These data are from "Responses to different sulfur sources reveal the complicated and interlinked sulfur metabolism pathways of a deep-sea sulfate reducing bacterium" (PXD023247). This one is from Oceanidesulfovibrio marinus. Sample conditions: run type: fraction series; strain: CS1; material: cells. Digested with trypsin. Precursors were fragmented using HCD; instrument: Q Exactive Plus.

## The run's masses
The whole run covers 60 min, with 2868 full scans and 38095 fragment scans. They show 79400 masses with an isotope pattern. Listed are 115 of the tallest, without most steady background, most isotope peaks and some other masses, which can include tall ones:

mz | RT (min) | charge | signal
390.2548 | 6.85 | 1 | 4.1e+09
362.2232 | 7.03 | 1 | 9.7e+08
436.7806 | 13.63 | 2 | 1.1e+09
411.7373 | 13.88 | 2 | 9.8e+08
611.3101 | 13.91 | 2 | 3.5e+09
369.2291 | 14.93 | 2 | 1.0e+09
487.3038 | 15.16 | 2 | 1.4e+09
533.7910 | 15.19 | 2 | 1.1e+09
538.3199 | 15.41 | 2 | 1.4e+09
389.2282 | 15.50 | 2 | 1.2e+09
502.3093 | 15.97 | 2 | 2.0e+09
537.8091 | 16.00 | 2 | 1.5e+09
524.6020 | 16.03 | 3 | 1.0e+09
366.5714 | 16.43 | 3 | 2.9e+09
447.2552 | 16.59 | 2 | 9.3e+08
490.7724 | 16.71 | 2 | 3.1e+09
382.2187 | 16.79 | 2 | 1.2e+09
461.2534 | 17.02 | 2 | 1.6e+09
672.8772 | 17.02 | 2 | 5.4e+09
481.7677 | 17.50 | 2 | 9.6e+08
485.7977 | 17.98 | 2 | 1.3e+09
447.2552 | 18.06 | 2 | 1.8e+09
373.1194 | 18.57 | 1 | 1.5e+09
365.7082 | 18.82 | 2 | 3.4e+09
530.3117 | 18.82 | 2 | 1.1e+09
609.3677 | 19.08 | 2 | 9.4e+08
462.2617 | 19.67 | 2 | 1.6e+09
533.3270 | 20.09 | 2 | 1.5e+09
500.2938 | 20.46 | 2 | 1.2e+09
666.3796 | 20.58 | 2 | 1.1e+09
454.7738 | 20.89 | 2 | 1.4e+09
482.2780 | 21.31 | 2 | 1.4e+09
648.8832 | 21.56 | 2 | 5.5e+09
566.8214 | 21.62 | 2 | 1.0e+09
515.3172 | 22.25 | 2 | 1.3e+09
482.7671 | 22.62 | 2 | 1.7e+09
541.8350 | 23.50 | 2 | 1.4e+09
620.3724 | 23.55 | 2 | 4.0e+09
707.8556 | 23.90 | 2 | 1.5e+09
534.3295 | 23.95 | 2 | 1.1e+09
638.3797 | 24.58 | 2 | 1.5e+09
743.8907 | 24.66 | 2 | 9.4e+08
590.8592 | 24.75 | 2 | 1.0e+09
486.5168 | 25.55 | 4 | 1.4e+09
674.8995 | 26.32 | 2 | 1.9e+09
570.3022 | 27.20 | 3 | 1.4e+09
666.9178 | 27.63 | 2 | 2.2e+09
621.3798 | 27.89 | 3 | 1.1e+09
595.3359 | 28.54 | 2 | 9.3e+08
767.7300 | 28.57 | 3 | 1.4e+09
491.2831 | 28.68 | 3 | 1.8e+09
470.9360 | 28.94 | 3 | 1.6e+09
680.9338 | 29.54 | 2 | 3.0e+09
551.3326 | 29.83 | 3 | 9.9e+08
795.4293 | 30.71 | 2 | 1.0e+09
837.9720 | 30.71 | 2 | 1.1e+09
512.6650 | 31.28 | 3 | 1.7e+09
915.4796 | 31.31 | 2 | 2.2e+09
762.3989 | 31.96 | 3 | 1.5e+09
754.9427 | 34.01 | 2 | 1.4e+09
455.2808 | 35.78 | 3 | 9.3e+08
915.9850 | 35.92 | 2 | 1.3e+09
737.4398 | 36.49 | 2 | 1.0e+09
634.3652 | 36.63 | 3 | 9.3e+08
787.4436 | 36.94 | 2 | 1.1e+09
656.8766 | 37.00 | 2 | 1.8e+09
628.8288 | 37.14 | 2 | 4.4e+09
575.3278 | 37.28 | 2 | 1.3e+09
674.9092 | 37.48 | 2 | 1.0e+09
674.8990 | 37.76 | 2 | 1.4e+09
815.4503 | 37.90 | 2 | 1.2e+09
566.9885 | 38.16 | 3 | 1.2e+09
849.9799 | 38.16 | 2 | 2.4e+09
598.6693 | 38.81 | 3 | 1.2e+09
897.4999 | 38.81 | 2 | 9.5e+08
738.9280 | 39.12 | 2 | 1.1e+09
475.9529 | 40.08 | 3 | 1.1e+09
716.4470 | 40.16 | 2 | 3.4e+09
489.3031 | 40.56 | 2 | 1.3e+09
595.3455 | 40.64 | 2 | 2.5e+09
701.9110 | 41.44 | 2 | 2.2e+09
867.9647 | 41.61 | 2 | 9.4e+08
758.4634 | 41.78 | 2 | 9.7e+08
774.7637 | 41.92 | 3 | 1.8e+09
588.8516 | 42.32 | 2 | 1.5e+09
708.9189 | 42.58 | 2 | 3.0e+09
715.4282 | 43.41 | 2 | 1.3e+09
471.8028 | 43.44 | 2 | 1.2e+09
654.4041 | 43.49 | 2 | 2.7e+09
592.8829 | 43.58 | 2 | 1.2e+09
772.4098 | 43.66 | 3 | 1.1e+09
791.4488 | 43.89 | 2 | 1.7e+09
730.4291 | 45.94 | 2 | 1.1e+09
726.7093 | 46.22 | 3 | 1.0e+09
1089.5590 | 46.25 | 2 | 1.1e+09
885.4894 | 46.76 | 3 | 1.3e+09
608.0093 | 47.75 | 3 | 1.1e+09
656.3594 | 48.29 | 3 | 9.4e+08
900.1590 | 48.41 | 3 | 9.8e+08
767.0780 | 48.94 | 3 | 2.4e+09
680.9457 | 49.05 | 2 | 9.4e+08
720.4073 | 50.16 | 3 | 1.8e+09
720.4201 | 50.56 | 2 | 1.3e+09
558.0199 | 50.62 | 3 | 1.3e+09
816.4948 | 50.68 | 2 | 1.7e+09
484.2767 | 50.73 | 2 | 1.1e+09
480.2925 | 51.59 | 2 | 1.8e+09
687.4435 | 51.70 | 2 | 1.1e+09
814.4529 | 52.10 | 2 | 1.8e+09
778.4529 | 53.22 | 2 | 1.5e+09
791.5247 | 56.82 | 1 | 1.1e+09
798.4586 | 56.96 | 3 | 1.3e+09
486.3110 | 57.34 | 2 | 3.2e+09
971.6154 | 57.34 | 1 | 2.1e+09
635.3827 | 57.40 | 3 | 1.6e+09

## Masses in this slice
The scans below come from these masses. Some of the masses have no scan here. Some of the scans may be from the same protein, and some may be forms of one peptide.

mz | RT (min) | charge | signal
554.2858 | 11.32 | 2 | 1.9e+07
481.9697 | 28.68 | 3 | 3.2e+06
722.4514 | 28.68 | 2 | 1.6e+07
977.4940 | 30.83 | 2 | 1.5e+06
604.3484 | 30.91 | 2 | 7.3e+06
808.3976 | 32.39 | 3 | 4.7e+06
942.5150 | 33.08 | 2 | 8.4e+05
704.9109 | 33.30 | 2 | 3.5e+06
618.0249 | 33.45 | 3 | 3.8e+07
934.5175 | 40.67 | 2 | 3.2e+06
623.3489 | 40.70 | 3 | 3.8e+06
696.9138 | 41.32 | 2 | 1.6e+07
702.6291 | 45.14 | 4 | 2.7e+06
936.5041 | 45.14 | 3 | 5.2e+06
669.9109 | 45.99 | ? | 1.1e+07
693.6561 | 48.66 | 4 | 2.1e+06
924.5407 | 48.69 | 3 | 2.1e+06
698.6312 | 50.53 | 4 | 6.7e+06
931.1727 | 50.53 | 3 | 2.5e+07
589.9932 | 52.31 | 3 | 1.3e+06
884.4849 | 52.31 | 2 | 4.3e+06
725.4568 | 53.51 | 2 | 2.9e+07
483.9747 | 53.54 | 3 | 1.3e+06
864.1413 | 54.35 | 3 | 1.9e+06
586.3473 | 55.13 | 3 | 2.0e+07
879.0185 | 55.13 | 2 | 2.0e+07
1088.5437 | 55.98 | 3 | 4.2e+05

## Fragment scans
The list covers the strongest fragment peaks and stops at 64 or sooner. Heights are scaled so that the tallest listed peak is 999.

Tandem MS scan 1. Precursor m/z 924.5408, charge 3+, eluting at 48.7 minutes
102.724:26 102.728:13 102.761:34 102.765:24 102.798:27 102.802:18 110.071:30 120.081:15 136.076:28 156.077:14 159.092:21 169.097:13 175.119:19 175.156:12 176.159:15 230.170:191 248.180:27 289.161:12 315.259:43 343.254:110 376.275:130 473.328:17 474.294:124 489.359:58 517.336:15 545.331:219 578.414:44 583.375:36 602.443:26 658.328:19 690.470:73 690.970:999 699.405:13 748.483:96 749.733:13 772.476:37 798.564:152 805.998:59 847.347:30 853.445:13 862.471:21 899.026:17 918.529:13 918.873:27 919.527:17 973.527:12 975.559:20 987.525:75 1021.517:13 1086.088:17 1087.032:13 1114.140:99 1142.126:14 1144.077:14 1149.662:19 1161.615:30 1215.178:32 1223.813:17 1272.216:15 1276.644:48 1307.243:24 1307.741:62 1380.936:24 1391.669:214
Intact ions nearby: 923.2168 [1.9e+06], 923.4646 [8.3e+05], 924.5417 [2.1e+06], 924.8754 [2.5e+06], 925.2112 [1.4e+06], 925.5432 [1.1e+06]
Shortlist:
1) [TMT6plex]-IMAPGYLADDDPQK[TMT6plex]PVILK[TMT6plex] [firm]
Fragment annotation: imm Y = 136.08 | internal AP = 169.10 | cleaved tag = 230.17 | a1 = 315.26 | b1 = 343.25 | y1 = 376.28 | b2 = 474.29 | y2 = 489.36 | a3 = 517.34 | b3 = 545.33 | y6++ = 578.41 | internal PQK[TMT6plex] = 583.38 | y3 = 602.44 | y8++ = 690.97 | b5 = 699.41 | y9++ = 748.48 | y5 = 798.56 | y10++ = 806.00 | b6 = 862.47 | y12++ = 899.03 | precursor-H2O+++ = 918.53 | b7 = 975.56 | b14++ = 987.53 | y16++ = 1114.14 | b17++ = 1142.13 | y17++ = 1149.66 | b9 = 1161.62 | y18++ = 1215.18 | b10 = 1276.64 | y8 = 1380.94 | b11 = 1391.67

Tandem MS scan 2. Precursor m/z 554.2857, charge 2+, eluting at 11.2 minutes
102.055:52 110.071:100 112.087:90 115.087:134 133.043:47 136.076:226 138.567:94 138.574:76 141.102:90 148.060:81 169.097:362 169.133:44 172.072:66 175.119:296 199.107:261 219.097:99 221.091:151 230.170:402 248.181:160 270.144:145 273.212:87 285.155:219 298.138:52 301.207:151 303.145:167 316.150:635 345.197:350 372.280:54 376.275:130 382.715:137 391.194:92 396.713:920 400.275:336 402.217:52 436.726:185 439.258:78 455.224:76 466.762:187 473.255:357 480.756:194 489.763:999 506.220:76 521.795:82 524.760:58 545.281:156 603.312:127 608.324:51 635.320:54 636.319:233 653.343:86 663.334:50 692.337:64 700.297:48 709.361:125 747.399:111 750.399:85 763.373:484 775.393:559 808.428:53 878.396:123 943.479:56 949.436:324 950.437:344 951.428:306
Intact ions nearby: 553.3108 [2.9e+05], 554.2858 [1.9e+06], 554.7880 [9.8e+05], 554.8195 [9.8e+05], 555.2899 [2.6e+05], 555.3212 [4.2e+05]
Shortlist:
1) [TMT6plex]-DGAYRPAE [firm]
Fragment annotation: imm E = 102.06 | imm R-NH3 = 112.09 | imm Y = 136.08 | y1 = 148.06 | y2 = 219.10 | cleaved tag = 230.17 | y3-H2O = 298.14 | y3 = 316.15 | b1 = 345.20 | b5++ = 396.71 | b2 = 402.22 | b6-NH3++ = 436.73 | y4-NH3 = 455.22 | b3 = 473.26 | b7++ = 480.76 | precursor-H2O++ = 545.28 | a4 = 608.32 | y5 = 635.32 | b4 = 636.32 | y7 = 763.37 | b5-NH3 = 775.39 | b7-NH3 = 943.48

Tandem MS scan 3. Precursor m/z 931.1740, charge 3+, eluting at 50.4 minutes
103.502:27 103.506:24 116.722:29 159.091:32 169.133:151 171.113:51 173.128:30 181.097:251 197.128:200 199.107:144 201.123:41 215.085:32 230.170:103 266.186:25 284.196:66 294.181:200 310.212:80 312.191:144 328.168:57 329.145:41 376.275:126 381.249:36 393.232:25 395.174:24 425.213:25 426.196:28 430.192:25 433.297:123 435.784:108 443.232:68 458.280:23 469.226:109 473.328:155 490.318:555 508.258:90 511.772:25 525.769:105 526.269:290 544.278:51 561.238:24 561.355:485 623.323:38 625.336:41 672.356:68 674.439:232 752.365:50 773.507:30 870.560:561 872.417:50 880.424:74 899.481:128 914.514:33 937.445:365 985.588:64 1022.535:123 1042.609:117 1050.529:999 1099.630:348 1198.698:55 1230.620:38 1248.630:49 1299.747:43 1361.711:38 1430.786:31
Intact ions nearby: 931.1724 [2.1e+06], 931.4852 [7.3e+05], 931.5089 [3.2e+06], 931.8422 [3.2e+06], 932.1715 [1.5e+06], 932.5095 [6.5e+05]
Shortlist:
1) [TMT6plex]-YTEEQGIPTIMTVGGDPVIAGGK[TMT6plex] [firm]
Fragment annotation: internal PV-CO = 169.13 | internal GI = 171.11 | internal TV-CO = 173.13 | internal PT-H2O = 181.10 | internal PV = 197.13 | internal PT = 199.11 | internal TV = 201.12 | cleaved tag = 230.17 | internal VIA = 284.20 | internal IPT-H2O = 294.18 | internal PVI = 310.21 | internal IPT = 312.19 | internal VGGD = 329.15 | y1 = 376.28 | internal PVIA = 381.25 | b1 = 393.23 | y2 = 433.30 | y7++ = 435.78 | internal PTIM = 443.23 | y3 = 490.32 | internal PTIMT = 544.28 | y4 = 561.36 | b3 = 623.32 | y5 = 674.44 | b4 = 752.37 | y6 = 773.51 | y7 = 870.56 | b5 = 880.42 | b6 = 937.45 | y8 = 985.59 | a7 = 1022.54 | y9 = 1042.61 | b7 = 1050.53 | y10 = 1099.63 | y11 = 1198.70 | b9-H2O = 1230.62 | b9 = 1248.63 | y12 = 1299.75 | b10 = 1361.71 | y13 = 1430.79

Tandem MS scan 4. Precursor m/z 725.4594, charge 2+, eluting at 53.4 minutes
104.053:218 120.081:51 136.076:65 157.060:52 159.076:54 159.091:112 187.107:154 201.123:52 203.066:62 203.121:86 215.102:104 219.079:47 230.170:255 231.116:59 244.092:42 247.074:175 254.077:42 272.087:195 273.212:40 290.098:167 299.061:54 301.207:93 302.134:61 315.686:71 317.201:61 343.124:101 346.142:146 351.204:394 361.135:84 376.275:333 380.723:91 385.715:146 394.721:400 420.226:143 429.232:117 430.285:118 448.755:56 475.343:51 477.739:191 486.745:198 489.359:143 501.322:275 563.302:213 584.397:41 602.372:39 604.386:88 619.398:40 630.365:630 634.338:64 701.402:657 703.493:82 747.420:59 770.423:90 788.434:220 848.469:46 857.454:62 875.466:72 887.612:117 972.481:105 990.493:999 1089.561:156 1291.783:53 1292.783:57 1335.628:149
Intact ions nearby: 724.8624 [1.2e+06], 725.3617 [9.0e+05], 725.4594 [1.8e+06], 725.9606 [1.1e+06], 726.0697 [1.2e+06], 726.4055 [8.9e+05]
Shortlist:
1) [TMT6plex]-AFDAITLLK[TMT6plex] [good]
Fragment annotation: imm F = 120.08 | cleaved tag = 230.17 | a1 = 273.21 | b1 = 301.21 | y1 = 376.28 | y2 = 489.36 | b3 = 563.30 | b4 = 634.34 | y4 = 703.49 | b5 = 747.42 | b6 = 848.47 | y6 = 887.61

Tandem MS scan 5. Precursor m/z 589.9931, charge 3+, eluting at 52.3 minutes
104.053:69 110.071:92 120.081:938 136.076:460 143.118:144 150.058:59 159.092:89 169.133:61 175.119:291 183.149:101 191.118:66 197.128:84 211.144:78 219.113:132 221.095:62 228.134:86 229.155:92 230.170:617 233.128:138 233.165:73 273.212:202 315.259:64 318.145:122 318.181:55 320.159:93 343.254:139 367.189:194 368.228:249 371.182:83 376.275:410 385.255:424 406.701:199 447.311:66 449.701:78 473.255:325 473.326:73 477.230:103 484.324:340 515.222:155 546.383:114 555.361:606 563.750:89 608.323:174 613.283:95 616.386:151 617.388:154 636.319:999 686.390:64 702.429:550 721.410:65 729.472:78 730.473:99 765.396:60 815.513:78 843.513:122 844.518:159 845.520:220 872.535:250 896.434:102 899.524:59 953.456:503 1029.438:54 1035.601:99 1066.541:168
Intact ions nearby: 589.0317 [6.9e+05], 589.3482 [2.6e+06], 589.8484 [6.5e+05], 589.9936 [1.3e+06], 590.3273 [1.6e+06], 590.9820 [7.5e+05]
Shortlist:
1) [TMT6plex]-ENYPYGLFAVPLR [firm]
Fragment annotation: imm F = 120.08 | imm Y = 136.08 | internal VP-CO = 169.13 | y1 = 175.12 | internal PL-CO = 183.15 | internal FA-CO = 191.12 | internal VP = 197.13 | internal PL = 211.14 | internal FA = 219.11 | cleaved tag = 230.17 | internal PYG = 318.15 | internal GLF = 318.18 | y3-NH3 = 368.23 | y3 = 385.26 | b2 = 473.26 | y4 = 484.32 | y5 = 555.36 | a3 = 608.32 | b3 = 636.32 | y6 = 702.43 | y7 = 815.51 | y8 = 872.54 | b5 = 896.43 | b6 = 953.46 | y9 = 1035.60 | b7 = 1066.54

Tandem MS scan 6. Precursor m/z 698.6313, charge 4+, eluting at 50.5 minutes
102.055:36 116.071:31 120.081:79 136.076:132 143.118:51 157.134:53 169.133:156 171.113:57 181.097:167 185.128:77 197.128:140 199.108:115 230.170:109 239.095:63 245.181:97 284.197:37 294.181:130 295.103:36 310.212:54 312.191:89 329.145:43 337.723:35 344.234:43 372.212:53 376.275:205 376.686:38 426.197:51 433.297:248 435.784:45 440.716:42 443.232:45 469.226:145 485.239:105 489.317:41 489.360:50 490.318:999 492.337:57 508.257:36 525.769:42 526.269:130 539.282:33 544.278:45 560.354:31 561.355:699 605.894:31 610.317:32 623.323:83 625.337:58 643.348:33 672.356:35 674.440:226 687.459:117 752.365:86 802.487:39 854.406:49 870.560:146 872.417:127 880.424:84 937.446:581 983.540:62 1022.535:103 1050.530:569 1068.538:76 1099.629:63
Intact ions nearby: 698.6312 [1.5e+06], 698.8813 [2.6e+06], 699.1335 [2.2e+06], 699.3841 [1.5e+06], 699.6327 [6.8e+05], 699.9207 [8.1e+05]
Same neutral mass as scan 3, in a different charge state and at about the same time. Recurring here: scan 3's y1, y2, y3, y4, y5, y7, y7++ and y10.
Shortlist:
1) [TMT6plex]-YTEEQGIPTIMTVGGDPVIAGGK[TMT6plex] [firm]
Fragment annotation: imm E = 102.06 | imm Y = 136.08 | internal GI-CO = 143.12 | internal IA-CO = 157.13 | internal PV-CO = 169.13 | internal GI = 171.11 | internal PT-H2O = 181.10 | internal IA = 185.13 | internal PV = 197.13 | internal PT = 199.11 | cleaved tag = 230.17 | internal VIA = 284.20 | internal IPT-H2O = 294.18 | internal PVI = 310.21 | internal IPT = 312.19 | internal VGGD = 329.15 | y5++ = 337.72 | y1 = 376.28 | y2 = 433.30 | y7++ = 435.78 | internal PTIM = 443.23 | y3 = 490.32 | internal PTIMT = 544.28 | y4 = 561.36 | b3 = 623.32 | internal PTIMTV = 643.35 | y5 = 674.44 | b4 = 752.37 | y7 = 870.56 | b5 = 880.42 | b6 = 937.45 | a7 = 1022.54 | b7 = 1050.53 | y10 = 1099.63

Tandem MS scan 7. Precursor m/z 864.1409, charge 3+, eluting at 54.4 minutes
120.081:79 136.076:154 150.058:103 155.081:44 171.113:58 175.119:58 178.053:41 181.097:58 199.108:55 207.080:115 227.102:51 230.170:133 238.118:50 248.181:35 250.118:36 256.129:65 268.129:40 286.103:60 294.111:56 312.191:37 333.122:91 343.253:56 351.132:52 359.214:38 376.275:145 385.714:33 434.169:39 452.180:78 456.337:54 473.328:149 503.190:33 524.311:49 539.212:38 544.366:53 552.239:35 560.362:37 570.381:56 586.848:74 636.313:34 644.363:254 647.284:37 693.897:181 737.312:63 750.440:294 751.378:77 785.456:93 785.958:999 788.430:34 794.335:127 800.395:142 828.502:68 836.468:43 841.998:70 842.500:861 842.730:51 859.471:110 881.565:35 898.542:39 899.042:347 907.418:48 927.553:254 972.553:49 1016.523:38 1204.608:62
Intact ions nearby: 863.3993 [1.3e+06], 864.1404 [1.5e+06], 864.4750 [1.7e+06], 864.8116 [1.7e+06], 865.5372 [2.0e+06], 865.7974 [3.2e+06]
Shortlist:
1) [TMT6plex]-ELVEK[TMT6plex]DDVLAIIGPTSTGSGM [firm]
Fragment annotation: y1 = 150.06 | internal GP = 155.08 | internal IG = 171.11 | internal PT-H2O = 181.10 | internal PT = 199.11 | y2 = 207.08 | cleaved tag = 230.17 | internal GPT-H2O = 238.12 | internal GPT = 256.13 | y3 = 294.11 | y4-H2O = 333.12 | y4 = 351.13 | b1 = 359.21 | y5-H2O = 434.17 | y5 = 452.18 | y6 = 539.21 | b6++ = 586.85 | b7++ = 644.36 | b8++ = 693.90 | y8 = 737.31 | b9++ = 750.44 | b10++ = 785.96 | y9 = 794.34 | b11++ = 842.50 | b12++ = 899.04 | y10 = 907.42 | b13++ = 927.55

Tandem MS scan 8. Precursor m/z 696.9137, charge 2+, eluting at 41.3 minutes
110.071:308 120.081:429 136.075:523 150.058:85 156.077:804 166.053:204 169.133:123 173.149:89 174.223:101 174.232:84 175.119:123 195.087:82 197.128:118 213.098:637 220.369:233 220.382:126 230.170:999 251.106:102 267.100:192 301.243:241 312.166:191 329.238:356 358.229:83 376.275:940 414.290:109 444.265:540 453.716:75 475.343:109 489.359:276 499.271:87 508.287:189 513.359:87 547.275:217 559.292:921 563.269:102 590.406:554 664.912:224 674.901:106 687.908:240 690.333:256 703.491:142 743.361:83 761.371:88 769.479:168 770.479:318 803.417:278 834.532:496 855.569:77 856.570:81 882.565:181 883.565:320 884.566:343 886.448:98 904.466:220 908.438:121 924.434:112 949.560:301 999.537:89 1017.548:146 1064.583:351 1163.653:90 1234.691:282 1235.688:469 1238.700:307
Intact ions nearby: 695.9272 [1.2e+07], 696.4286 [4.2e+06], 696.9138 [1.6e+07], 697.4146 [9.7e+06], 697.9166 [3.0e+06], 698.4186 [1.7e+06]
Shortlist:
1) [TMT6plex]-VDDMITIK[TMT6plex] [firm]
Fragment annotation: cleaved tag = 230.17 | a1 = 301.24 | b1 = 329.24 | y1 = 376.28 | b2 = 444.27 | y2 = 489.36 | b3 = 559.29 | y3 = 590.41 | precursor-H2O++ = 687.91 | b4 = 690.33 | y4 = 703.49 | b5 = 803.42 | y5 = 834.53 | b6-H2O = 886.45 | b6 = 904.47 | y6 = 949.56 | b7-H2O = 999.54 | b7 = 1017.55 | y7 = 1064.58

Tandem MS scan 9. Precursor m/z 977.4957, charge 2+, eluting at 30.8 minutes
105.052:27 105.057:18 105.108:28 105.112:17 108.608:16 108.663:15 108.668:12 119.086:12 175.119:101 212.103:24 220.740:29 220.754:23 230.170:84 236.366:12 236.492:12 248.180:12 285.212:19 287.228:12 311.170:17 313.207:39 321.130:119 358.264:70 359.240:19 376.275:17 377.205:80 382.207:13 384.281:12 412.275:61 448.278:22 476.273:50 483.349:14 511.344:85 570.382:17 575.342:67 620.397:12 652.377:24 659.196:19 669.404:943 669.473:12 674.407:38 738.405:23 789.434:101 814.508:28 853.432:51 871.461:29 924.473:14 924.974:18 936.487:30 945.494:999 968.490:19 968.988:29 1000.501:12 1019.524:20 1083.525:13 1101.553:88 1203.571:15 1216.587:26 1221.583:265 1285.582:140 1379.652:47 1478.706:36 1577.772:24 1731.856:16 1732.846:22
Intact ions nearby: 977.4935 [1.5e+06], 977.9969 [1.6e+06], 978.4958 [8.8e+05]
Shortlist:
1) [TMT6plex]-M[Oxidation]VVYDTESDPNVALR [firm]
Fragment annotation: y1 = 175.12 | internal PN = 212.10 | cleaved tag = 230.17 | internal PNV = 311.17 | y3 = 359.24 | b1 = 377.21 | internal PNVA = 382.21 | b2-CH4SO = 412.28 | a2 = 448.28 | b2 = 476.27 | b3-CH4SO = 511.34 | b3 = 575.34 | y6-NH3 = 652.38 | y6 = 669.40 | b4-CH4SO = 674.41 | b4 = 738.41 | b5-CH4SO = 789.43 | b5 = 853.43 | y8 = 871.46 | precursor-CH4SO++ = 945.49 | precursor-H2O++ = 968.49 | precursor-H2O++ M+1 = 968.99 | y9 = 1000.50 | b7-CH4SO = 1019.52 | b7 = 1083.53 | y10 = 1101.55 | y11 = 1216.59 | b9-CH4SO = 1221.58 | b9 = 1285.58 | y12 = 1379.65 | y13 = 1478.71 | y14 = 1577.77

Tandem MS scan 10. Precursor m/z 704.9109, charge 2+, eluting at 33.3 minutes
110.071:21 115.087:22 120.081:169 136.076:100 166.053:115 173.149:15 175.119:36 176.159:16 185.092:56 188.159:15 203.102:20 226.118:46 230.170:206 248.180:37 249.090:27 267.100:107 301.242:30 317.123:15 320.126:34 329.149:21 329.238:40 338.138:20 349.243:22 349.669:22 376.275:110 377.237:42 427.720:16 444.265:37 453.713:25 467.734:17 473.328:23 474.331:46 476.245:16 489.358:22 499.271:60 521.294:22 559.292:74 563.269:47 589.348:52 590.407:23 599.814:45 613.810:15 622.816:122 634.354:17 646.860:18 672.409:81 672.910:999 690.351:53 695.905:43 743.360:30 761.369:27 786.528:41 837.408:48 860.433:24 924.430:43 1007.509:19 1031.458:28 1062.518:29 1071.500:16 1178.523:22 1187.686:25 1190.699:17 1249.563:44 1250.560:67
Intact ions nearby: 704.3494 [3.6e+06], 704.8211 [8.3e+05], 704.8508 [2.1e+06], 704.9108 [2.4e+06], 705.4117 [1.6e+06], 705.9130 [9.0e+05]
Relative to scan 8, the neutral mass is about 15.99 Da heavier. The peaks in common include scan 8's b1, b2, b3, y1, y2 and y3.
Shortlist:
1) [TMT6plex]-VDDM[Oxidation]ITIK[TMT6plex] [good]
Fragment annotation: cleaved tag = 230.17 | a1 = 301.24 | b1 = 329.24 | y1 = 376.28 | b2 = 444.27 | y2 = 489.36 | b3 = 559.29 | y3 = 590.41 | precursor-CH4SO++ = 672.91 | precursor-H2O++ = 695.91 | y5-CH4SO = 786.53

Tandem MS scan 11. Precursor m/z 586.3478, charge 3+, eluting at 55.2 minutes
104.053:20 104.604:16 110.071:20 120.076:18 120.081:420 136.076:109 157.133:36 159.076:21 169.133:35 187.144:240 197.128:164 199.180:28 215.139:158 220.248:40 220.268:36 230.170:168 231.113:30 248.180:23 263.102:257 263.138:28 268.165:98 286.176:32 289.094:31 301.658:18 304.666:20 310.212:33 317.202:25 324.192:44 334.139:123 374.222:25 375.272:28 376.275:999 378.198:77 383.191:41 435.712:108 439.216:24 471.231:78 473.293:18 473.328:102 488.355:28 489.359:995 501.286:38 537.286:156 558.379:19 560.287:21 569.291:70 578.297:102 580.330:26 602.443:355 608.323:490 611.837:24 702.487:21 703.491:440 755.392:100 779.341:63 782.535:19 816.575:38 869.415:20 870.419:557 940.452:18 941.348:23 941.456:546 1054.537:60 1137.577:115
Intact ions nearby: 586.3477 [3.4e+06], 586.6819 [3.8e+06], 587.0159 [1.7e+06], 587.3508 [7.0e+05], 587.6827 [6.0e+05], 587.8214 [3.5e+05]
Against scan 4, the neutral mass is about 307.12 Da heavier. The peaks in common include scan 4's y1, y2 and y4. Moved by the same mass: scan 4's b1 to 608.32 (b4 here), b3 to 870.42 (b6 here), b4 to 941.46 (b7 here), b5 to 1054.54 (b8 here).
Shortlist:
1) [TMT6plex]-SGYAFDAITLLK[TMT6plex] [firm]
Fragment annotation: imm F = 120.08 | imm Y = 136.08 | internal IT-CO = 187.14 | internal IT-H2O = 197.13 | internal IT = 215.14 | cleaved tag = 230.17 | internal FD = 263.10 | internal AIT-H2O = 268.17 | internal AIT = 286.18 | b1 = 317.20 | internal AFD = 334.14 | b2 = 374.22 | y1 = 376.28 | y2 = 489.36 | b3 = 537.29 | a4 = 580.33 | y3 = 602.44 | b4 = 608.32 | y4 = 703.49 | b5 = 755.39 | y5 = 816.58 | b6 = 870.42 | b7 = 941.46 | b8 = 1054.54 | b9-H2O = 1137.58

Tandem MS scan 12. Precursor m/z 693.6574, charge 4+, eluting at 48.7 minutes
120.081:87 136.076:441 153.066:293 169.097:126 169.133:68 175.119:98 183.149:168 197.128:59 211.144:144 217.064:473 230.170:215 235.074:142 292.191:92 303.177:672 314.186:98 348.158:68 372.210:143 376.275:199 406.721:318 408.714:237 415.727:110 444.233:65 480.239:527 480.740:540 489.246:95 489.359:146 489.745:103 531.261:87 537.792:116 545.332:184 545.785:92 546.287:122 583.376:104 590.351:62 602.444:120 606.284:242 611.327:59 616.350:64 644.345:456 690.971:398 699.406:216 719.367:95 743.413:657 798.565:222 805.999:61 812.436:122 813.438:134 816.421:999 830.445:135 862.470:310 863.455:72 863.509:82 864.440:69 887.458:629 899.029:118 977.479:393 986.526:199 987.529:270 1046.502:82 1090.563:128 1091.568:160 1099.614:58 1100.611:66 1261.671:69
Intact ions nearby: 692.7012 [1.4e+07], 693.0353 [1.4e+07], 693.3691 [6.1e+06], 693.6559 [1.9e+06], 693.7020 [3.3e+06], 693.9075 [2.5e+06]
Same neutral mass as scan 1, in a different charge state and at about the same time. Recurring here: that scan's b14++, y1, y2, y3, y5, y8++, y10++ and y12++.
Shortlist:
1) [TMT6plex]-IMAPGYLADDDPQK[TMT6plex]PVILK[TMT6plex] [firm]
Fragment annotation: imm Y = 136.08 | cleaved tag = 230.17 | y1 = 376.28 | y2 = 489.36 | b3 = 545.33 | internal PQK[TMT6plex] = 583.38 | y3 = 602.44 | y8++ = 690.97 | b5 = 699.41 | y5 = 798.57 | y10++ = 806.00 | b6 = 862.47 | y11++ = 863.51 | y12++ = 899.03 | b14++ = 987.53
Further peaks fit a co-eluting peptide: [TMT6plex]-DEGIVSM[Oxidation]LVAPLSTDQR, charge 3, m/z 692.70; its peaks: y1 = 175.12 | y2 = 303.18 | b3 = 531.26 | y5 = 606.28 | b4 = 644.35 | y6 = 719.37 | b5 = 743.41 | y7 = 816.42 | b6 = 830.45 | y8 = 887.46 | b7 = 977.48 | y9 = 986.53 | b8 = 1090.56 | y10 = 1099.61

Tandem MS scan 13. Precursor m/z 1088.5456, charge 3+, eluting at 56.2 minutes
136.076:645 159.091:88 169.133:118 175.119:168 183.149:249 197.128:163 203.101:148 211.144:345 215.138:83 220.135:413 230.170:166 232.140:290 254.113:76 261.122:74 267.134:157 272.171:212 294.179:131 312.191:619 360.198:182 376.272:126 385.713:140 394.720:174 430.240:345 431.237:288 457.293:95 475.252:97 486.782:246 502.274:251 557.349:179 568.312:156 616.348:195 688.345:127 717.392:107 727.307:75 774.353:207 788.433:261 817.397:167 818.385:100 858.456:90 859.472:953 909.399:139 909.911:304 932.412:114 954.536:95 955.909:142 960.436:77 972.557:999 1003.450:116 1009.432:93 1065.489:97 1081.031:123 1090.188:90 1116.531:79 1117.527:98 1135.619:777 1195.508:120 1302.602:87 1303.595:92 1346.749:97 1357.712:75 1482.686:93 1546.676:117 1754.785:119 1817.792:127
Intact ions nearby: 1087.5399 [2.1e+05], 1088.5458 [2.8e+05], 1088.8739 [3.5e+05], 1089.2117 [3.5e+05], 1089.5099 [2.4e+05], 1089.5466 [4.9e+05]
Shortlist: not identified

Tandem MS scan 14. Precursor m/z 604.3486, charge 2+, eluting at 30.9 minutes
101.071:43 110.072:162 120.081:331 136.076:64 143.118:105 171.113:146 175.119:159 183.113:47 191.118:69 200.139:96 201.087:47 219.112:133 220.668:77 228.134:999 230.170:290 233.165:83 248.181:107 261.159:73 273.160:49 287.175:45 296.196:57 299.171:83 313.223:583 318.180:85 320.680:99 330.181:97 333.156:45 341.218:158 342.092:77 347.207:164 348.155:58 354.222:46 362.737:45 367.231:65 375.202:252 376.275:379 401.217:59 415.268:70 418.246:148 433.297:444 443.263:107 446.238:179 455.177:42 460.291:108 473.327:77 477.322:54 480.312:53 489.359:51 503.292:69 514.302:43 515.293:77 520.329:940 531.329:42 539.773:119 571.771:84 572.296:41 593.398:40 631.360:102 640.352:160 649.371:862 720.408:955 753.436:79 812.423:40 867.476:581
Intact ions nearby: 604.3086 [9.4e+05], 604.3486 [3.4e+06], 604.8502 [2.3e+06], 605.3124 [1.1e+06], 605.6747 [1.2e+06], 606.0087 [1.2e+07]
Shortlist:
1) IGGLFAESGK[TMT6plex] [firm]
Fragment annotation: imm F = 120.08 | a2 = 143.12 | b2 = 171.11 | internal FA-CO = 191.12 | a3 = 200.14 | internal AE = 201.09 | internal FA = 219.11 | b3 = 228.13 | cleaved tag = 230.17 | internal LF-CO = 233.17 | internal LF = 261.16 | a4 = 313.22 | internal GLF = 318.18 | b4 = 341.22 | internal FAE = 348.16 | internal GGLF = 375.20 | y1 = 376.28 | y2 = 433.30 | y3 = 520.33 | y4-H2O = 631.36 | y4 = 649.37 | y5 = 720.41 | y6 = 867.48

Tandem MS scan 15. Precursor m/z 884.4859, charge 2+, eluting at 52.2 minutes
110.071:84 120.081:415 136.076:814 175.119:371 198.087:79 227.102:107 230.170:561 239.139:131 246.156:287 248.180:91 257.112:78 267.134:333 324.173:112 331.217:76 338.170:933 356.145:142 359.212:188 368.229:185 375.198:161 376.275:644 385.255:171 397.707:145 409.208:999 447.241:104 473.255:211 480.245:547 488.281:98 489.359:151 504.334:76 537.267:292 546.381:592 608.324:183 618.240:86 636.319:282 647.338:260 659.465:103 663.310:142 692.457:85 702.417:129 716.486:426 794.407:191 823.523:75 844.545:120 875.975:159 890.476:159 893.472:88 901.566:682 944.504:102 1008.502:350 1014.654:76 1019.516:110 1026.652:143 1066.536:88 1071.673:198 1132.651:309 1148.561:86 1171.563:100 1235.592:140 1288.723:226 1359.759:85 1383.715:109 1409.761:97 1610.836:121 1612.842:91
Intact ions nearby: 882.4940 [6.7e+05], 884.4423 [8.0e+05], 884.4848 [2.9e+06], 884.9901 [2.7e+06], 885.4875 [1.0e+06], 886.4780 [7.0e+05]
Same neutral mass as scan 5, in a different charge state and at about the same time. Recurring here: scan 5's b2, b3, b7, y1 and y3.
Shortlist:
1) [TMT6plex]-ENYPYGLFAVPLR [firm]
Fragment annotation: imm F = 120.08 | imm Y = 136.08 | y1 = 175.12 | cleaved tag = 230.17 | a1 = 331.22 | b1 = 359.21 | y3-NH3 = 368.23 | y3 = 385.26 | b2 = 473.26 | a3 = 608.32 | b3 = 636.32 | precursor-NH3++ = 875.98 | b7 = 1066.54 | y10 = 1132.65 | b10 = 1383.72 | y12 = 1409.76

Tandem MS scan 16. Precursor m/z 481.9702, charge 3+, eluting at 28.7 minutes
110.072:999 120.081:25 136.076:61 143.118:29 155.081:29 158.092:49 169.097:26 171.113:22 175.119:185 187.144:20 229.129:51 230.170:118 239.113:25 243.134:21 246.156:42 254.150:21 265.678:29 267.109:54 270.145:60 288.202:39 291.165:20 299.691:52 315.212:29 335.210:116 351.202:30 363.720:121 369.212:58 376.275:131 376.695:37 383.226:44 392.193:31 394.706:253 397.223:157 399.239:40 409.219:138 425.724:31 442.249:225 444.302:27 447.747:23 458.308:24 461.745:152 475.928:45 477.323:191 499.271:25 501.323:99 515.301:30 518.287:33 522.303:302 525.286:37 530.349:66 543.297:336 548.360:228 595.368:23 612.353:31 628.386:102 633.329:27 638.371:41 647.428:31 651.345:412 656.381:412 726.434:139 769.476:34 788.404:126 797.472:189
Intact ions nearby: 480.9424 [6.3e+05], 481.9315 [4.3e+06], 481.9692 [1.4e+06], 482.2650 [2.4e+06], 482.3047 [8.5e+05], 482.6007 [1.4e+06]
Shortlist:
1) [TMT6plex]-TIGPAGAVATK[TMT6plex] [firm]
Fragment annotation: cleaved tag = 230.17 | y3-H2O++ = 265.68 | y4-H2O++ = 315.21 | y1 = 376.28 | b2 = 444.30 | y2 = 477.32 | b3 = 501.32 | y3-H2O = 530.35 | y3 = 548.36 | y4 = 647.43 | b6 = 726.43 | a7 = 769.48 | b7 = 797.47

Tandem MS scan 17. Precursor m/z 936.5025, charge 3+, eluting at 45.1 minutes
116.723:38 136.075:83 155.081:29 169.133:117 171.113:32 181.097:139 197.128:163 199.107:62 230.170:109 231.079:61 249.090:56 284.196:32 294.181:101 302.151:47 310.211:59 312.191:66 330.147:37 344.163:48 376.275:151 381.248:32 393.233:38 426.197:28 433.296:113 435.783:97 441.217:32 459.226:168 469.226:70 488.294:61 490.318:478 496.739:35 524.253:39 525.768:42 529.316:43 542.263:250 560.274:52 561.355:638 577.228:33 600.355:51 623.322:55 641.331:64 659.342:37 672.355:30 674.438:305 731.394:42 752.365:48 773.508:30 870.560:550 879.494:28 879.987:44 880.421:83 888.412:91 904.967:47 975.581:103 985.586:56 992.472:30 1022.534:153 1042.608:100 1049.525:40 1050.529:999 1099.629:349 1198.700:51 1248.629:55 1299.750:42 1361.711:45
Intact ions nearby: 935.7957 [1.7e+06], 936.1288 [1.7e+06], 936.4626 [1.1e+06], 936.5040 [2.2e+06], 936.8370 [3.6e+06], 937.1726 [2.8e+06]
Relative to scan 3, the neutral mass is about 15.99 Da heavier. Recurring here: scan 3's y6, y7, y7++, y8, y9, y10, y11 and y12.
Shortlist:
1) [TMT6plex]-YTEEQGIPTIM[Oxidation]TVGGDPVIAGGK[TMT6plex] [firm]
Fragment annotation: imm Y = 136.08 | internal PV-CO = 169.13 | internal GI = 171.11 | internal PT-H2O = 181.10 | internal PV = 197.13 | internal PT = 199.11 | cleaved tag = 230.17 | internal M[Oxidation]T-H2O = 231.08 | internal M[Oxidation]T = 249.09 | internal VIA = 284.20 | internal IPT-H2O = 294.18 | internal PVI = 310.21 | internal IPT = 312.19 | y1 = 376.28 | internal PVIA = 381.25 | b1 = 393.23 | y2 = 433.30 | y7++ = 435.78 | internal PTIM[Oxidation] = 459.23 | y3 = 490.32 | internal PTIM[Oxidation]T = 560.27 | y4 = 561.36 | b3 = 623.32 | internal PTIM[Oxidation]TV = 659.34 | y5 = 674.44 | b4 = 752.37 | y6 = 773.51 | y7 = 870.56 | y16++ = 879.49 | b5 = 880.42 | y8 = 985.59 | a7 = 1022.53 | y9 = 1042.61 | b7 = 1050.53 | y10 = 1099.63 | y11 = 1198.70 | b9 = 1248.63 | y12 = 1299.75 | b10 = 1361.71
Further peaks fit a co-eluting peptide: [TMT6plex]-EAVAMM[Oxidation]GGYGITEDC[Carbamidomethyl]PGFLGQK[TMT6plex], charge 3, m/z 935.80; its peaks: b3 = 529.32 | b4 = 600.36 | b5 = 731.39 | y7 = 975.58 | b8 = 992.47

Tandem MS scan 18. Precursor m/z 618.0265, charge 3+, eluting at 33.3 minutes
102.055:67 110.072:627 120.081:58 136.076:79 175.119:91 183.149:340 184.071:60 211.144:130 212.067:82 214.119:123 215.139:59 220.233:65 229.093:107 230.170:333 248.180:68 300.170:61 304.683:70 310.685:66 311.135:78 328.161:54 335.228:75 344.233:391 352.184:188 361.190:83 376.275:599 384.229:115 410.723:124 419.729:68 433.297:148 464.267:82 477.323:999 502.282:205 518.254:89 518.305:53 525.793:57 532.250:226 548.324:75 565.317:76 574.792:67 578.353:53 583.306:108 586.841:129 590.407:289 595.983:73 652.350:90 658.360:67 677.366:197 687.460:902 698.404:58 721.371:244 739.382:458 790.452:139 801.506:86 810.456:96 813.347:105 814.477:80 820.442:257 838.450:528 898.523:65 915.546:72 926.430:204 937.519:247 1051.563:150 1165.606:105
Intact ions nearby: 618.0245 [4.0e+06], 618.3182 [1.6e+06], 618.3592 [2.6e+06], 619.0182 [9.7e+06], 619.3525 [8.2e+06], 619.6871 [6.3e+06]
Shortlist: unassigned

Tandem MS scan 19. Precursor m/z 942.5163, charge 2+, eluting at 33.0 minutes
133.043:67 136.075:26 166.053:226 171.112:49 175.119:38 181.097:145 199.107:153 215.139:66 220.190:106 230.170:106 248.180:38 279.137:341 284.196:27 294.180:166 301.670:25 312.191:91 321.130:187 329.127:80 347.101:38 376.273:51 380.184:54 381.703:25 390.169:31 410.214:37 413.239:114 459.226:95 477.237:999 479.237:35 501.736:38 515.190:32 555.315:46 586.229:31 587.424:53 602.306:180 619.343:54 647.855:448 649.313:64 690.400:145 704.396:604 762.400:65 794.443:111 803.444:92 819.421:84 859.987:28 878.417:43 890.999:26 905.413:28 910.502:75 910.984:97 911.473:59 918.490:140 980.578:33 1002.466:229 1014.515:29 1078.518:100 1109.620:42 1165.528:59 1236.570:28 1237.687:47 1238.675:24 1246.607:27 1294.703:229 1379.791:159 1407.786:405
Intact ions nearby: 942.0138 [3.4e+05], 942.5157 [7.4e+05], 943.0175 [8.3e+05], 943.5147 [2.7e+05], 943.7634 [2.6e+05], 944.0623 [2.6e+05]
Shortlist:
1) [TMT6plex]-K[TMT6plex]YTEEQGIPTIM[Oxidation] [firm]
Fragment annotation: imm Y = 136.08 | y1 = 166.05 | internal GI = 171.11 | internal PT-H2O = 181.10 | internal PT = 199.11 | y2-CH4SO = 215.14 | cleaved tag = 230.17 | y2 = 279.14 | internal IPT-H2O = 294.18 | internal IPT = 312.19 | y3 = 380.18 | y4-CH4SO = 413.24 | y4-H2O = 459.23 | y4 = 477.24 | b1 = 587.42 | b6++ = 619.34 | b7++ = 647.86 | b8++ = 704.40 | b10-H2O++ = 794.44 | b10++ = 803.44 | b11++ = 859.99 | b4 = 980.58 | b5 = 1109.62 | b6 = 1237.69 | b7 = 1294.70 | a8 = 1379.79 | b8 = 1407.79

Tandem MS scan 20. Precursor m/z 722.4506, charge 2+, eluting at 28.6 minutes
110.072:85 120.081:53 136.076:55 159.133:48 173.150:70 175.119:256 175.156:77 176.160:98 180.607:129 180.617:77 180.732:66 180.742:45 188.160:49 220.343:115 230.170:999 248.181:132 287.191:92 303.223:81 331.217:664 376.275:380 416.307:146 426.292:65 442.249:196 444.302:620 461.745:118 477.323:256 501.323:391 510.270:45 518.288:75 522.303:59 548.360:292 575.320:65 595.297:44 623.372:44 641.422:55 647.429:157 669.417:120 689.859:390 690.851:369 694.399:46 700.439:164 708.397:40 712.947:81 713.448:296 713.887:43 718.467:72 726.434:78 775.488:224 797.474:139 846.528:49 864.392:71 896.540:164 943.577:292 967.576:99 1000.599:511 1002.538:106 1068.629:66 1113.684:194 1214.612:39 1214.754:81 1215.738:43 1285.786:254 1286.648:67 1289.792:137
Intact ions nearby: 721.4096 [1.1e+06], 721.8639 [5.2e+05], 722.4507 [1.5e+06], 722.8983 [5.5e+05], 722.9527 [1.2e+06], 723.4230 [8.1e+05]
Same neutral mass as scan 16, at another charge and at about the same time. Recurring here: scan 16's b2, b3, b6, b7, y1, y2, y3 and y4.
Shortlist:
1) [TMT6plex]-TIGPAGAVATK[TMT6plex] [firm]
Fragment annotation: cleaved tag = 230.17 | a1 = 303.22 | b1 = 331.22 | y1 = 376.28 | a2 = 416.31 | b2-H2O = 426.29 | b2 = 444.30 | y2 = 477.32 | b3 = 501.32 | y3 = 548.36 | a5 = 641.42 | y4 = 647.43 | b5 = 669.42 | precursor-H2O++ = 713.45 | y5 = 718.47 | b6 = 726.43 | y6 = 775.49 | b7 = 797.47 | y7 = 846.53 | b8 = 896.54 | y8 = 943.58 | b9 = 967.58 | y9 = 1000.60 | b10 = 1068.63 | y10 = 1113.68

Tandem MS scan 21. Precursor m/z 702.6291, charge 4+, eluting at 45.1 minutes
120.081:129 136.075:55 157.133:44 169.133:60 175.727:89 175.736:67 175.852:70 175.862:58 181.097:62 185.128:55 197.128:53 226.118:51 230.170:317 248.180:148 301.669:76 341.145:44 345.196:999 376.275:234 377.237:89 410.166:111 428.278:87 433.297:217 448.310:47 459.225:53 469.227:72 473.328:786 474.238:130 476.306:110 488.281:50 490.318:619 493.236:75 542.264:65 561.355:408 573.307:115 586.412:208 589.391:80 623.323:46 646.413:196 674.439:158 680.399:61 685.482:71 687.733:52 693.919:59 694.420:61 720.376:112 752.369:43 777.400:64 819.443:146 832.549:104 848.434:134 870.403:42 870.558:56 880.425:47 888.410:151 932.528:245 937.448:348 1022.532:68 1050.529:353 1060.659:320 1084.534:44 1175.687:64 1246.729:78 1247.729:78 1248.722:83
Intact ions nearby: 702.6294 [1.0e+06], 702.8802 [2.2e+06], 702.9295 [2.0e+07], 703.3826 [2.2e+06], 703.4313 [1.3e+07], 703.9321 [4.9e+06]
Same neutral mass as scan 17, in a different charge state and at about the same time. Recurring here: that scan's b5, b7, y1, y2, y3, y4, y5 and y7.
Shortlist:
1) [TMT6plex]-YTEEQGIPTIM[Oxidation]TVGGDPVIAGGK[TMT6plex] [firm]
Fragment annotation: imm Y = 136.08 | cleaved tag = 230.17 | y1 = 376.28 | y2 = 433.30 | internal PTIM[Oxidation] = 459.23 | y3 = 490.32 | y4 = 561.36 | b3 = 623.32 | y5 = 674.44 | b4 = 752.37 | y7 = 870.56 | b5 = 880.43 | b6 = 937.45 | a7 = 1022.53 | b7 = 1050.53

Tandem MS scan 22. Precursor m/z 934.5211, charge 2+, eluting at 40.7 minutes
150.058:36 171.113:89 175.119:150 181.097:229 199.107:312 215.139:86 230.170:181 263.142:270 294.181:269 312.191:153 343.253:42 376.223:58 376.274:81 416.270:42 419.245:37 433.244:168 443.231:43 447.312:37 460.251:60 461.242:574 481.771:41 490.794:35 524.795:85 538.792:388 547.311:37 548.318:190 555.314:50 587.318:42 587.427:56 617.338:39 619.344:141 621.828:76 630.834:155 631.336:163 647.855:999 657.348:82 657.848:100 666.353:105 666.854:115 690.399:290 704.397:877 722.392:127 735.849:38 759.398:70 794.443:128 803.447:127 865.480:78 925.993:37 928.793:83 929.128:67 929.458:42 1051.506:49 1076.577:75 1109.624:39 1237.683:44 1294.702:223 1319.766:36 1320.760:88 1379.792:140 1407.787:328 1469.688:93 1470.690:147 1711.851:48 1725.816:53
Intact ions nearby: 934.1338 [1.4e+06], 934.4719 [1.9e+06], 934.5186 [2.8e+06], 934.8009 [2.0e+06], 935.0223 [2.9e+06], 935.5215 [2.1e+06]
Relative to scan 19, this peptide measures about 15.99 Da lighter. The peaks in common include that scan's b5, b6, b6++, b7, b7++, b8, b8++ and b10++. Moved by the same mass: that scan's y1 to 150.06, y2 to 263.14, y4 to 461.24.
Shortlist:
1) [TMT6plex]-K[TMT6plex]YTEEQGIPTIM [firm]
Fragment annotation: y1 = 150.06 | internal GI = 171.11 | internal PT-H2O = 181.10 | internal PT = 199.11 | internal TI = 215.14 | cleaved tag = 230.17 | y2 = 263.14 | internal IPT-H2O = 294.18 | internal IPT = 312.19 | y4-H2O = 443.23 | y4 = 461.24 | b1 = 587.43 | b6++ = 619.34 | b7++ = 647.86 | b8++ = 704.40 | b10-H2O++ = 794.44 | b10++ = 803.45 | precursor-NH3++ = 925.99 | b5 = 1109.62 | b6 = 1237.68 | b7 = 1294.70 | a8 = 1379.79 | b8 = 1407.79

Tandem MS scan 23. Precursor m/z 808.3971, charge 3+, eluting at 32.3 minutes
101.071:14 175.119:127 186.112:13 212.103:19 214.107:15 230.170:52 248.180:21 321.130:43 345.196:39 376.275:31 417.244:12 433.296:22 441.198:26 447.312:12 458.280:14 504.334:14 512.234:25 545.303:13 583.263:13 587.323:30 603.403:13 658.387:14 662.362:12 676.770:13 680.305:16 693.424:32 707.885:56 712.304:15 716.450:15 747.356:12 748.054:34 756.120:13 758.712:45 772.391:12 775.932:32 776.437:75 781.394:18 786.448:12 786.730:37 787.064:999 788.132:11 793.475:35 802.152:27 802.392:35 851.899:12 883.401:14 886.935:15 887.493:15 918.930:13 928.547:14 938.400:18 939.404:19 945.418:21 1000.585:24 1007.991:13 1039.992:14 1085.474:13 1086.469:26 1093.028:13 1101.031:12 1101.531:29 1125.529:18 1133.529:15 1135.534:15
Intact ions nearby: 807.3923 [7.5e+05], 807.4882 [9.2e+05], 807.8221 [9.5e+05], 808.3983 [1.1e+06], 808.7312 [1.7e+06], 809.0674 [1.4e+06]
Shortlist:
1) [TMT6plex]-DIEC[Carbamidomethyl]M[Oxidation]DREELTQLQLER [firm]
Fragment annotation: imm Q = 101.07 | y1 = 175.12 | cleaved tag = 230.17 | b1 = 345.20 | y3 = 417.24 | b2 = 458.28 | y4 = 545.30 | b7++ = 583.26 | b3 = 587.32 | y5 = 658.39 | y11++ = 707.89 | b9++ = 712.30 | b4 = 747.36 | y6 = 786.45 | precursor-CH4SO+++ = 787.06 | precursor-H2O+++ = 802.39 | b12++ = 883.40 | y14-CH4SO++ = 886.94 | y7 = 887.49 | y14++ = 918.93 | b6-CH4SO = 945.42 | y8 = 1000.59 | y16-CH4SO++ = 1007.99 | y16++ = 1039.99

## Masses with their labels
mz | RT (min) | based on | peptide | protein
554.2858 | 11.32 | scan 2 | [TMT6plex]-DGAYRPAE | ABC transporter substrate-binding protein (A0ABX6NKN9)
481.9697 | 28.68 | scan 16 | [TMT6plex]-TIGPAGAVATK[TMT6plex] | ABC transporter substrate-binding protein (A0ABX6NKN9)
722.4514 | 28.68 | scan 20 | [TMT6plex]-TIGPAGAVATK[TMT6plex] | ABC transporter substrate-binding protein (A0ABX6NKN9)
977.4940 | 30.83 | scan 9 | [TMT6plex]-M[Oxidation]VVYDTESDPNVALR | ABC transporter substrate-binding protein (A0ABX6NKN9)
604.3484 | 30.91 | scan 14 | IGGLFAESGK[TMT6plex] | ABC transporter substrate-binding protein (A0ABX6NKN9)
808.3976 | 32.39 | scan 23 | [TMT6plex]-DIEC[Carbamidomethyl]M[Oxidation]DREELTQLQLER | Phenylacetate-coenzyme A ligase (A0ABX6NHX0)
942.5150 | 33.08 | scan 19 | [TMT6plex]-K[TMT6plex]YTEEQGIPTIM[Oxidation] | ABC transporter substrate-binding protein (A0ABX6NKN9)
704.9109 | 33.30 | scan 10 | [TMT6plex]-VDDM[Oxidation]ITIK[TMT6plex] | Phenylacetate-coenzyme A ligase (A0ABX6NHX0)
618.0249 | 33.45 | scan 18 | unassigned | -
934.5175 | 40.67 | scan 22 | [TMT6plex]-K[TMT6plex]YTEEQGIPTIM | ABC transporter substrate-binding protein (A0ABX6NKN9)
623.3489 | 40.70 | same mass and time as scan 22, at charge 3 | [TMT6plex]-K[TMT6plex]YTEEQGIPTIM | ABC transporter substrate-binding protein (A0ABX6NKN9)
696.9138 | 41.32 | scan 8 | [TMT6plex]-VDDMITIK[TMT6plex] | Phenylacetate-coenzyme A ligase (A0ABX6NHX0)
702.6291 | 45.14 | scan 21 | [TMT6plex]-YTEEQGIPTIM[Oxidation]TVGGDPVIAGGK[TMT6plex] | ABC transporter substrate-binding protein (A0ABX6NKN9)
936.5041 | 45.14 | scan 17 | [TMT6plex]-YTEEQGIPTIM[Oxidation]TVGGDPVIAGGK[TMT6plex] | ABC transporter substrate-binding protein (A0ABX6NKN9)
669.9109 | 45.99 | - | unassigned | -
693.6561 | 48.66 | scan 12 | [TMT6plex]-IMAPGYLADDDPQK[TMT6plex]PVILK[TMT6plex] | ABC transporter substrate-binding protein (A0ABX6NKN9)
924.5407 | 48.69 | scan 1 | [TMT6plex]-IMAPGYLADDDPQK[TMT6plex]PVILK[TMT6plex] | ABC transporter substrate-binding protein (A0ABX6NKN9)
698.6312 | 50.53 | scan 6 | [TMT6plex]-YTEEQGIPTIMTVGGDPVIAGGK[TMT6plex] | ABC transporter substrate-binding protein (A0ABX6NKN9)
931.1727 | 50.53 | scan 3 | [TMT6plex]-YTEEQGIPTIMTVGGDPVIAGGK[TMT6plex] | ABC transporter substrate-binding protein (A0ABX6NKN9)
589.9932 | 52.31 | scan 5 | [TMT6plex]-ENYPYGLFAVPLR | Phenylacetate-coenzyme A ligase (A0ABX6NHX0)
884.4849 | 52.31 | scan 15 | [TMT6plex]-ENYPYGLFAVPLR | Phenylacetate-coenzyme A ligase (A0ABX6NHX0)
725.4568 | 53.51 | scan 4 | [TMT6plex]-AFDAITLLK[TMT6plex] | ABC transporter substrate-binding protein (A0ABX6NKN9)
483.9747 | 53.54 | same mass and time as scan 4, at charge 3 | [TMT6plex]-AFDAITLLK[TMT6plex] | ABC transporter substrate-binding protein (A0ABX6NKN9)
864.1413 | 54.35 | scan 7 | [TMT6plex]-ELVEK[TMT6plex]DDVLAIIGPTSTGSGM | ABC transporter substrate-binding protein (A0ABX6NKN9)
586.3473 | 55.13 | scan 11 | [TMT6plex]-SGYAFDAITLLK[TMT6plex] | ABC transporter substrate-binding protein (A0ABX6NKN9)
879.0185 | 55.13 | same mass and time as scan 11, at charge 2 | [TMT6plex]-SGYAFDAITLLK[TMT6plex] | ABC transporter substrate-binding protein (A0ABX6NKN9)
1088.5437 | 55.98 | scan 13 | unassigned | -

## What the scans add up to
- Scans 1, 2, 3, 4, 6, 7, 9, 11, 12, 14, 16, 17, 19, 20, 21 and 22: 10 peptides of ABC transporter substrate-binding protein (E8L03_15205, A0ABX6NKN9). These scans cover residues 30-39, 71-85, 89-109, 113-136, 229-239, 280-298, 318-329 and 382-389 of its 389 residues.
- Scans 5, 8, 10, 15 and 23: 3 peptides of Phenylacetate-coenzyme A ligase (E8L03_09840, A0ABX6NHX0). These scans cover residues 6-22, 70-82 and 326-333 of its 433 residues.